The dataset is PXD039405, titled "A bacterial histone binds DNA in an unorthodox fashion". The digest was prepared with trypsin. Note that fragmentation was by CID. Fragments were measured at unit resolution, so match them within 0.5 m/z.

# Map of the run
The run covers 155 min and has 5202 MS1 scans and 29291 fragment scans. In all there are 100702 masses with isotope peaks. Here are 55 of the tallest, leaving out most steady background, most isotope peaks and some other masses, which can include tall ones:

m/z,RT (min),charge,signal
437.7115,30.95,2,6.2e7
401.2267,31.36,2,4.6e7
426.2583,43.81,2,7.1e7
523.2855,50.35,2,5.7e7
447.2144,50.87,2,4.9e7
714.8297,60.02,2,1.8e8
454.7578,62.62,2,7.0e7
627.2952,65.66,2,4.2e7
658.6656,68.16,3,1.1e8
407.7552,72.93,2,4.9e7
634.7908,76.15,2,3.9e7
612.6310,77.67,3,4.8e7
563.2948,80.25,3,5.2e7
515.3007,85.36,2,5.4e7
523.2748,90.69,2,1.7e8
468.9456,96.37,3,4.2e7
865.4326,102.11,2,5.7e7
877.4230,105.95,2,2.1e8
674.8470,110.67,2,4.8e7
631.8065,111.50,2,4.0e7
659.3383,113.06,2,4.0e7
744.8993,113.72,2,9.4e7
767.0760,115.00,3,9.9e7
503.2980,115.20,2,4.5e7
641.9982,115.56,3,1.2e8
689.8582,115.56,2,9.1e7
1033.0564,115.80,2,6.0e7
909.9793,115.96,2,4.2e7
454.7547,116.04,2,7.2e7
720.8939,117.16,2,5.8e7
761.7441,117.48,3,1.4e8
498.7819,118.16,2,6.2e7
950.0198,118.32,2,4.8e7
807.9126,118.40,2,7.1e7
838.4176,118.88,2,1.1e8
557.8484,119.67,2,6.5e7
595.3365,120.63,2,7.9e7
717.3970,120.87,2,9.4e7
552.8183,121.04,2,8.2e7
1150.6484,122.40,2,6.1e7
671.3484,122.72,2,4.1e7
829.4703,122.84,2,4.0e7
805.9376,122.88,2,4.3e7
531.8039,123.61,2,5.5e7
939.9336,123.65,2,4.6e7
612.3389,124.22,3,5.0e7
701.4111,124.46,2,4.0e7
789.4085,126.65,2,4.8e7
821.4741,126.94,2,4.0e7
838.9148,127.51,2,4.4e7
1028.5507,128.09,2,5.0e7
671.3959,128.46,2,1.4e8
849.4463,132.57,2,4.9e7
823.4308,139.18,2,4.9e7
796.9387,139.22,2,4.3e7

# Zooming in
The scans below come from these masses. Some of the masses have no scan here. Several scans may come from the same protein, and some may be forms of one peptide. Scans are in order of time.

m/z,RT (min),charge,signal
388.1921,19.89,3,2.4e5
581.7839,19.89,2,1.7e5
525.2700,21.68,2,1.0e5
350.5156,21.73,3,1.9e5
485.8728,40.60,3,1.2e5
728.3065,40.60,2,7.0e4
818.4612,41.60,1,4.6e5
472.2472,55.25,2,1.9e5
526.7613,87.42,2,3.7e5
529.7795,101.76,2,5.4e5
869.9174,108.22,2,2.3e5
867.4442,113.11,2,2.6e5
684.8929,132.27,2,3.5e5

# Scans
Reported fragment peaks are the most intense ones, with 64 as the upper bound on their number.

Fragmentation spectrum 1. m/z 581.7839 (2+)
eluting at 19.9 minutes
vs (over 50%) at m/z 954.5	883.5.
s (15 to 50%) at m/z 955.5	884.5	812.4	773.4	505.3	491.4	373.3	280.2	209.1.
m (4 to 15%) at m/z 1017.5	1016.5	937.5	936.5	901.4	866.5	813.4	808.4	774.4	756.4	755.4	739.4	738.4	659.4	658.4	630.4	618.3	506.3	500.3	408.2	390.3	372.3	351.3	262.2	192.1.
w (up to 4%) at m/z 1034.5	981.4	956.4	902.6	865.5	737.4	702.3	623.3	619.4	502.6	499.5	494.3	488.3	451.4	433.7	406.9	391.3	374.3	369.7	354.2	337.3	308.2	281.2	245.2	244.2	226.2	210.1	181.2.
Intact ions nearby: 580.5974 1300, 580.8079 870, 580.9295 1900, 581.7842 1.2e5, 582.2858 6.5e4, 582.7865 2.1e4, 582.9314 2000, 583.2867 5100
Interpreted peaks: y_9 at 954.5 | y_8 at 883.5 | y_9 iso1 at 955.5 | y_7 at 812.4 | b_2 at 209.1 | b_8 at 773.4 | b_3 at 280.2 | y_4 at 505.3 | y_3-17 at 373.3 | y_6 at 755.4 | b_7 at 658.4 | y_7 iso1 at 813.4 | y_2 or b_3-18 at 262.2 | y_5 at 618.3 | y_6-17 at 738.4 | y_3-18 at 372.3 | y_3 at 390.3 | b_10 at 1016.5 | b_8 iso1 at 774.4 | b_4 at 351.3 | b_2-17 at 192.1 | b_9 at 901.4 | b_5 at 408.2 | y_9-18 at 936.5 | y_6 iso1 at 756.4 | b_7 iso1 at 659.4 | y_4 iso1 at 506.3 | y_6-17 iso1 at 739.4 | b_10 iso1 at 1017.5 | y_8-17 at 866.5 | y_6-18 at 737.4 | y_5 iso1 at 619.4 | y_8-18 at 865.5 | a_2 at 181.2 | y_2-17 at 245.2 | y_2-18 at 244.2 | b_9 iso1 at 902.6 | y_3-17 iso1 at 374.3 | y_4-17 at 488.3 | y_3 iso1 at 391.3
Peptide call: AHAAGHIDQDK
Probability: 0.99
Competing matches: none in contention

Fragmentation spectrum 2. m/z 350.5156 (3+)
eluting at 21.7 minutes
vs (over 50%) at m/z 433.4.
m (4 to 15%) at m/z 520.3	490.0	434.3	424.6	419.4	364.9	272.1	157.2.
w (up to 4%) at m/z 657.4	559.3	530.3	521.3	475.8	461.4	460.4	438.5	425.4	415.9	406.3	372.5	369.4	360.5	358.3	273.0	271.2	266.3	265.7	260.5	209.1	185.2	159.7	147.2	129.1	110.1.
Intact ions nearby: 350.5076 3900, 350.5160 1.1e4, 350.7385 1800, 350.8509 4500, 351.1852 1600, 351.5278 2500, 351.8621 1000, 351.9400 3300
Interpreted peaks: y_7^2 at 433.4 | y_6^2 at 364.9 | a_2 at 157.2 | y_4 at 520.3 | y_8^2 at 490.0 | b_2 at 185.2 | b_5^2 at 265.7 | y_5 at 657.4 | y_3 at 406.3 | y_4 iso1 at 521.3
Peptide call: AIHAHNVC[+57.0215]K
Probability: 0.99
Competing matches: none in contention

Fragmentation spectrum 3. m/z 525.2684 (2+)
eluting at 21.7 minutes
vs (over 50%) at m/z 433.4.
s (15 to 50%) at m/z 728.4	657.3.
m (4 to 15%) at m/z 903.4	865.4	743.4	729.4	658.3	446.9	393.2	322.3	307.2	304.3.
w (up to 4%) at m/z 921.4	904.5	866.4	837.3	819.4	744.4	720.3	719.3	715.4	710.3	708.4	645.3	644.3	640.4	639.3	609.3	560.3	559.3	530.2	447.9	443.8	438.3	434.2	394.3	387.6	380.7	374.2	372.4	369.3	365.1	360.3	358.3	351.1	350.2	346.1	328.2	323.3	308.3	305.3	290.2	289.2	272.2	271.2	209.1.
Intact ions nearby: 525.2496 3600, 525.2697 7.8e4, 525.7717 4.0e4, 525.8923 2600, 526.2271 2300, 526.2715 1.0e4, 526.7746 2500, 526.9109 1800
Interpreted peaks: y_7^2 at 433.4 | y_6 at 728.4 | y_5 at 657.3 | b_3 at 322.3 | b_7 at 743.4 | y_2 at 307.2 | y_6 iso1 at 729.4 | b_3-18 at 304.3 | b_4 at 393.2 | y_7 at 865.4 | b_8 at 903.4 | y_5 iso1 at 658.3 | b_7 iso1 at 744.4 | b_6 at 644.3 | b_8 iso1 at 904.5 | y_7 iso1 at 866.4 | y_2-18 at 289.2 | b_4 iso1 at 394.3 | b_6 iso1 at 645.3
Peptide call: AIHAHNVC[+57.0215]K
Probability: 0.99
Competing matches: none in contention

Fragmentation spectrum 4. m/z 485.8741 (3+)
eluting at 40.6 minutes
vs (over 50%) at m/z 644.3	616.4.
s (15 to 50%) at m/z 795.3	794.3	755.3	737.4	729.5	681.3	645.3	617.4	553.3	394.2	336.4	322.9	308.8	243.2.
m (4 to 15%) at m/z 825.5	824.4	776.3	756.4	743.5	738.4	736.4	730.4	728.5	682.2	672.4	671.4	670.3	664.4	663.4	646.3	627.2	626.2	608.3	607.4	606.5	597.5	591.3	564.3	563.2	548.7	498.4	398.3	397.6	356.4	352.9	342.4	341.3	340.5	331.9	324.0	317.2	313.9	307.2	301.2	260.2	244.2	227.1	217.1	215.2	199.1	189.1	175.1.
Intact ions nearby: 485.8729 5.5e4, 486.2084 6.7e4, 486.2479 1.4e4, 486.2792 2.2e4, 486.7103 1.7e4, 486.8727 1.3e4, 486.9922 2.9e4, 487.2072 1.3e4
Interpreted peaks: y_5 at 644.3 | y_5^2 at 322.9 | b_7-18 at 794.3 | y_5 iso1 at 645.3 | b_6-18 at 681.3 | b_7-18 iso1 at 795.3 | y_3 at 394.2 | a_2 at 217.1 | y_5-18 at 626.2 | y_10^2 at 606.5 | b_6-18 iso1 at 682.2 | b_2-18 at 227.1 | y_2 at 307.2 | y_8^2 at 498.4
Peptide call: EDDTHTIYSSC[+57.0215]K
Probability: 0.99
Competing matches: none in contention

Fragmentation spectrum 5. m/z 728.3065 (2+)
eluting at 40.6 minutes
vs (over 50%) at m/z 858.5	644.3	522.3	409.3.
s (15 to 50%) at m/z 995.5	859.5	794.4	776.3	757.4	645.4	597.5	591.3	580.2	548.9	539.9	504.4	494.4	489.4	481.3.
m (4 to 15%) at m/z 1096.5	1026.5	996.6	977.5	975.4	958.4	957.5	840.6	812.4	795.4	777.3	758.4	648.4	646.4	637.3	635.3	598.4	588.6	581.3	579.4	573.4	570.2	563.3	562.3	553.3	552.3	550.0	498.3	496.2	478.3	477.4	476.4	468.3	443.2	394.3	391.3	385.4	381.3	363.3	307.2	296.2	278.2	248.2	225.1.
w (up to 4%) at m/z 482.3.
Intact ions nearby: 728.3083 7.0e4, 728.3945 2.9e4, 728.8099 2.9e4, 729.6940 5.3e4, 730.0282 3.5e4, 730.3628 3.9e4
Same neutral mass as scan 4, at another charge and at about the same time. Shared peaks include scan 4's y_2, y_3, y_5 and y_8^2.
Interpreted peaks: y_5 at 644.3 | y_7 at 858.5 | y_6 at 757.4 | y_9-18^2 at 539.9 | b_7-18 at 794.4 | y_4 at 481.3 | y_8-18^2 at 489.4 | y_7 iso1 at 859.5 | b_5-18 at 580.2 | y_10-18^2 at 597.5 | y_5 iso1 at 645.4 | y_9^2 at 548.9 | y_8 at 995.5 | y_8^2 at 498.3 | b_8-18 at 957.5 | y_6 iso1 at 758.4 | y_3 at 394.3 | b_8 at 975.4 | b_7 at 812.4 | a_5 at 570.2 | b_8-18 iso1 at 958.4 | y_8 iso1 at 996.6 | y_9 at 1096.5 | y_8-18 at 977.5 | y_2 at 307.2 | b_4-18 at 443.2 | y_4 iso1 at 482.3
Peptide call: EDDTHTIYSSC[+57.0215]K
Probability: 0.99
Competing matches: none in contention

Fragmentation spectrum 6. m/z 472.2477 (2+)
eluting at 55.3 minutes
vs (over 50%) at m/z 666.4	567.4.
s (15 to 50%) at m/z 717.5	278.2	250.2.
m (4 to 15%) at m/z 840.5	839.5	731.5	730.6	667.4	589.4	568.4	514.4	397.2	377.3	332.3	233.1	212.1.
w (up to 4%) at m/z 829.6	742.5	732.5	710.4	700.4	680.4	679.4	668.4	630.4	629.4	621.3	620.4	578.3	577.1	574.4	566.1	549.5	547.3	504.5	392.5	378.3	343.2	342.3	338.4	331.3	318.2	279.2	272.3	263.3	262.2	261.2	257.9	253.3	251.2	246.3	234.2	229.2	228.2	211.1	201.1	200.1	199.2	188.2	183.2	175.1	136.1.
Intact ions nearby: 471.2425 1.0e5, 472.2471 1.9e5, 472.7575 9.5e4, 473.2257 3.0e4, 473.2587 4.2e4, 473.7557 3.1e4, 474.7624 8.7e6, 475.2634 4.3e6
Interpreted peaks: y_6 at 666.4 | y_5 at 567.4 | a_2 at 250.2 | b_2 at 278.2 | y_6 iso1 at 667.4 | y_5 iso1 at 568.4 | y_3 at 397.2 | b_3 at 377.3 | b_5 at 547.3 | imm(Y) at 136.1 | y_2 at 234.2 | y_7 at 829.6 | b_3 iso1 at 378.3
Peptide call: NYVVAYSK
Probability: 0.99
Competing matches: none in contention

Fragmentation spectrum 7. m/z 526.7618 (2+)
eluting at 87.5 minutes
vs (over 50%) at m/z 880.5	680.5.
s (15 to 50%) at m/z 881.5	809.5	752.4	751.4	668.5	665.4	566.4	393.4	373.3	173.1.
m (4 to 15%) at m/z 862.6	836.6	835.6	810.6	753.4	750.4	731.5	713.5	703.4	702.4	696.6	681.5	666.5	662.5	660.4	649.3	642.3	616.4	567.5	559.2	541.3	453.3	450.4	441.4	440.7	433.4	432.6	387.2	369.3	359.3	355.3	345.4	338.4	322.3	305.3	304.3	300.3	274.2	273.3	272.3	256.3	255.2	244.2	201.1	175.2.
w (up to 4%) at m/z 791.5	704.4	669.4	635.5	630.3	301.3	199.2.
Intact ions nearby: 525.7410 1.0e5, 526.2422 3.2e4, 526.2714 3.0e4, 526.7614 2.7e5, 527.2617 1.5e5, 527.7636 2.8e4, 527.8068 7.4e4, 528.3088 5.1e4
Interpreted peaks: y_5 at 680.5 | y_7 at 880.5 | y_6 at 809.5 | y_3 at 393.4 | b_4 at 373.3 | b_2 at 173.1 | y_7 iso1 at 881.5 | y_7^2 at 440.7 | y_5 iso1 at 681.5 | y_2 at 322.3 | b_5 at 559.2 | b_3 at 244.2 | b_6 at 660.4 | a_7 at 703.4 | b_6-18 at 642.3 | y_2-17 at 305.3 | b_4-18 at 355.3 | b_5-18 at 541.3 | y_2-18 at 304.3 | y_6 iso1 at 810.6 | y_7-18 at 862.6 | b_7-18 at 713.5 | y_5-18 at 662.5 | b_7 at 731.5 | y_1 at 175.2 | y_6-18 at 791.5
Peptide call: TAAEWTAFR
Probability: 0.99
Competing matches: none in contention

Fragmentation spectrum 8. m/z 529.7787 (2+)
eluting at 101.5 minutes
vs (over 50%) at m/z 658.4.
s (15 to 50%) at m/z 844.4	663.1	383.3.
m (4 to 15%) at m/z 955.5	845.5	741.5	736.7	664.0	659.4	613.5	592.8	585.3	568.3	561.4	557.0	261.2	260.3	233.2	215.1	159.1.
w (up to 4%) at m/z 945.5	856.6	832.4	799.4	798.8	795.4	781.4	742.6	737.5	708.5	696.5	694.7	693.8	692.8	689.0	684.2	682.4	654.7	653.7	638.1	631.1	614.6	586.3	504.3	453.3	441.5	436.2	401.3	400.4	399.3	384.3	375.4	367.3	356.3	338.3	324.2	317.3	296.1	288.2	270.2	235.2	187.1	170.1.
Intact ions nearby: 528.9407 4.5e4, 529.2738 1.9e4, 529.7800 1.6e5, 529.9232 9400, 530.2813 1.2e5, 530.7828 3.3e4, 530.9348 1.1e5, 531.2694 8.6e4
Interpreted peaks: y_6 at 658.4 | y_7 at 844.4 | b_3-18 at 383.3 | y_2 at 260.3 | y_6 iso1 at 659.4 | imm(W) at 159.1 | y_7 iso1 at 845.5 | y_5 at 561.4 | b_2 at 215.1 | a_2 at 187.1 | b_7 at 799.4 | y_8 at 945.5 | b_3 at 401.3 | b_7-18 at 781.4 | y_4 at 504.3 | b_3-18 iso1 at 384.3
Peptide call: LTWPGEDLK
Probability: 0.99
Competing matches: none in contention

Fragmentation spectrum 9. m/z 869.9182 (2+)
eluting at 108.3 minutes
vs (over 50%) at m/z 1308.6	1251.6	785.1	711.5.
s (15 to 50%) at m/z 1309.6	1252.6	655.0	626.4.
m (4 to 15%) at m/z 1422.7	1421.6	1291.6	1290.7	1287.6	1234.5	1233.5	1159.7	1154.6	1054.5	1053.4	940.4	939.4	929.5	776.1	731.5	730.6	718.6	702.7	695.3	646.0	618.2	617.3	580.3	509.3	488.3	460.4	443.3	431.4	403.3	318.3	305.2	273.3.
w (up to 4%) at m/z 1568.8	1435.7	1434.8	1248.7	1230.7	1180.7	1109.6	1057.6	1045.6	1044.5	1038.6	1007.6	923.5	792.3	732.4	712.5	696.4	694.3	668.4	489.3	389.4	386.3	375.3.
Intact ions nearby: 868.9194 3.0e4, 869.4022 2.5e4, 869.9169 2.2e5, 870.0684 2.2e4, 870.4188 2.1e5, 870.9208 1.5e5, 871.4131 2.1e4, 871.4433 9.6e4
Interpreted peaks: y_12 at 1251.6 | y_13 at 1308.6 | y_15^2 at 785.1 | y_14^2 at 711.5 | y_13 iso1 at 1309.6 | y_12 iso1 at 1252.6 | y_13^2 at 655.0 | y_12^2 at 626.4 | y_10 at 1053.4 | y_6 at 580.3 | y_9 at 939.4 | b_3 at 318.3 | b_5 at 488.3 | y_15-18^2 at 776.1 | y_5 at 509.3 | y_7 at 695.3 | y_14 at 1421.6 | a_5 at 460.4 | y_13-18 at 1290.7 | y_9 iso1 at 940.4 | y_10 iso1 at 1054.5 | y_12-18 at 1233.5 | y_3 at 305.2 | b_9 at 929.5 | y_14 iso1 at 1422.7 | y_11 at 1154.6 | b_13 at 1287.6 | a_4 at 403.3 | b_4 at 431.4 | b_12 at 1230.7 | b_5 iso1 at 489.3 | b_10 at 1044.5 | b_7-18 at 668.4 | y_15 at 1568.8 | y_7 iso1 at 696.4 | y_8-18 at 792.3
Peptide call: VAFLGPTNEDDAGFSAK
Probability: 0.99
Competing matches: none in contention

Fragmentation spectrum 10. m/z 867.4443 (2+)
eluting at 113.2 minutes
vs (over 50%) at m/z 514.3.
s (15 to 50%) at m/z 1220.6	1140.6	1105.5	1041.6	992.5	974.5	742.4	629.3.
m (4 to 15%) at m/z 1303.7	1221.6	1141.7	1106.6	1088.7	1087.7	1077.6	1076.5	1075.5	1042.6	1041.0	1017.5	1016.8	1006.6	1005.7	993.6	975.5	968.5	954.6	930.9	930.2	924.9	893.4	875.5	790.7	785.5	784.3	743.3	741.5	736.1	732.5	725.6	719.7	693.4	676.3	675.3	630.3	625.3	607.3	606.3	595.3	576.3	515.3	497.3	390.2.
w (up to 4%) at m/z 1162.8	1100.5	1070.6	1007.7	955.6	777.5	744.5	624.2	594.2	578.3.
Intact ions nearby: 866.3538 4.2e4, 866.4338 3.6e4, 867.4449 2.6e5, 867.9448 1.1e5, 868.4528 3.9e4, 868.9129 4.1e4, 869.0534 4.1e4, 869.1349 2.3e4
Interpreted peaks: y_4 at 514.3 | y_9 at 1041.6 | y_5 at 629.3 | y_6 at 742.4 | b_10 at 992.5 | b_11 at 1105.5 | b_10-18 at 974.5 | y_10 at 1140.6 | b_12 at 1220.6 | y_8 at 954.6 | b_7-18 at 675.3 | b_11-18 at 1087.7 | b_11 iso1 at 1106.6 | b_9-18 at 875.5 | y_4 iso1 at 515.3 | y_9 iso1 at 1042.6 | b_9 at 893.4 | b_10 iso1 at 993.6 | y_5 iso1 at 630.3 | b_7 at 693.4 | b_12 iso1 at 1221.6 | y_6 iso1 at 743.3 | b_6-18 at 576.3 | y_10 iso1 at 1141.7 | y_11 at 1303.7 | y_4-17 at 497.3 | b_6 at 594.2 | y_8 iso1 at 955.6
Peptide call: GGSQTYVSLVIDPQNR
Probability: 0.99
Competing matches: none in contention

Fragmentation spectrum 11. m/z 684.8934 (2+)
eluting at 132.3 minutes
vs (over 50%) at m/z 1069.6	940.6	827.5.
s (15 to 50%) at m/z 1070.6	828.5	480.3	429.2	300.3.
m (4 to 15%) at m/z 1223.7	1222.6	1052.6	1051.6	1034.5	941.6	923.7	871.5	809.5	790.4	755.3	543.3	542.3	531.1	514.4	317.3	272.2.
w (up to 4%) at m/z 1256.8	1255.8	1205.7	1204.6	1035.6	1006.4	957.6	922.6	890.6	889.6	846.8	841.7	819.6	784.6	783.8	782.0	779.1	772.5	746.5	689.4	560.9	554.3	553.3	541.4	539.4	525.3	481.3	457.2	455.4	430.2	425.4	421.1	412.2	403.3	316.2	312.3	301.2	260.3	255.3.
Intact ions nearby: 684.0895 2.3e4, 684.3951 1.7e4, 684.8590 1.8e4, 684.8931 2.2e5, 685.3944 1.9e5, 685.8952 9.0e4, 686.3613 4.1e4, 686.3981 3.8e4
Interpreted peaks: no assignments
Peptide call: unidentified

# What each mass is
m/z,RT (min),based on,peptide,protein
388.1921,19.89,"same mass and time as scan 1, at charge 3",AHAAGHIDQDK,Pilus assembly protein (Q6MRG9)
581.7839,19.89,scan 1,AHAAGHIDQDK,Pilus assembly protein (Q6MRG9)
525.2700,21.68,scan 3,AIHAHNVC[+57.0215]K,Fibrinogen C-terminal domain-containing protein (Q6MK33)
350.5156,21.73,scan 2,AIHAHNVC[+57.0215]K,Fibrinogen C-terminal domain-containing protein (Q6MK33)
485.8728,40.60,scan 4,EDDTHTIYSSC[+57.0215]K,Fibrinogen C-terminal domain-containing protein (Q6MK33)
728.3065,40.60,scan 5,EDDTHTIYSSC[+57.0215]K,Fibrinogen C-terminal domain-containing protein (Q6MK33)
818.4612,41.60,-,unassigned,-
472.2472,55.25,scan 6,NYVVAYSK,Uncharacterized protein (Q6MK76)
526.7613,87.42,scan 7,TAAEWTAFR,Fibrinogen C-terminal domain-containing protein (Q6MK33)
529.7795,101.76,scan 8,LTWPGEDLK,Fibrinogen C-terminal domain-containing protein (Q6MK33)
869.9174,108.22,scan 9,VAFLGPTNEDDAGFSAK,Pilus assembly protein (Q6MRG9)
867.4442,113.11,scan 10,GGSQTYVSLVIDPQNR,Uncharacterized protein (Q6MK76)
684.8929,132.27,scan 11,unassigned,-

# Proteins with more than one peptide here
- Scans 1 and 9: 2 peptides of Pilus assembly protein (Bd0115, Q6MRG9). These scans cover residues 59-69 and 146-162 of its 213 residues.
- Scans 2, 3, 4, 5, 7 and 8: 4 peptides of Fibrinogen C-terminal domain-containing protein (Bd2581, Q6MK33). These scans cover residues 36-44, 61-69, 174-182 and 278-289 of its 475 residues.
- Scans 6 and 10: 2 peptides of Uncharacterized protein (Bd2534, Q6MK76). These scans cover residues 171-178 and 411-426 of its 546 residues.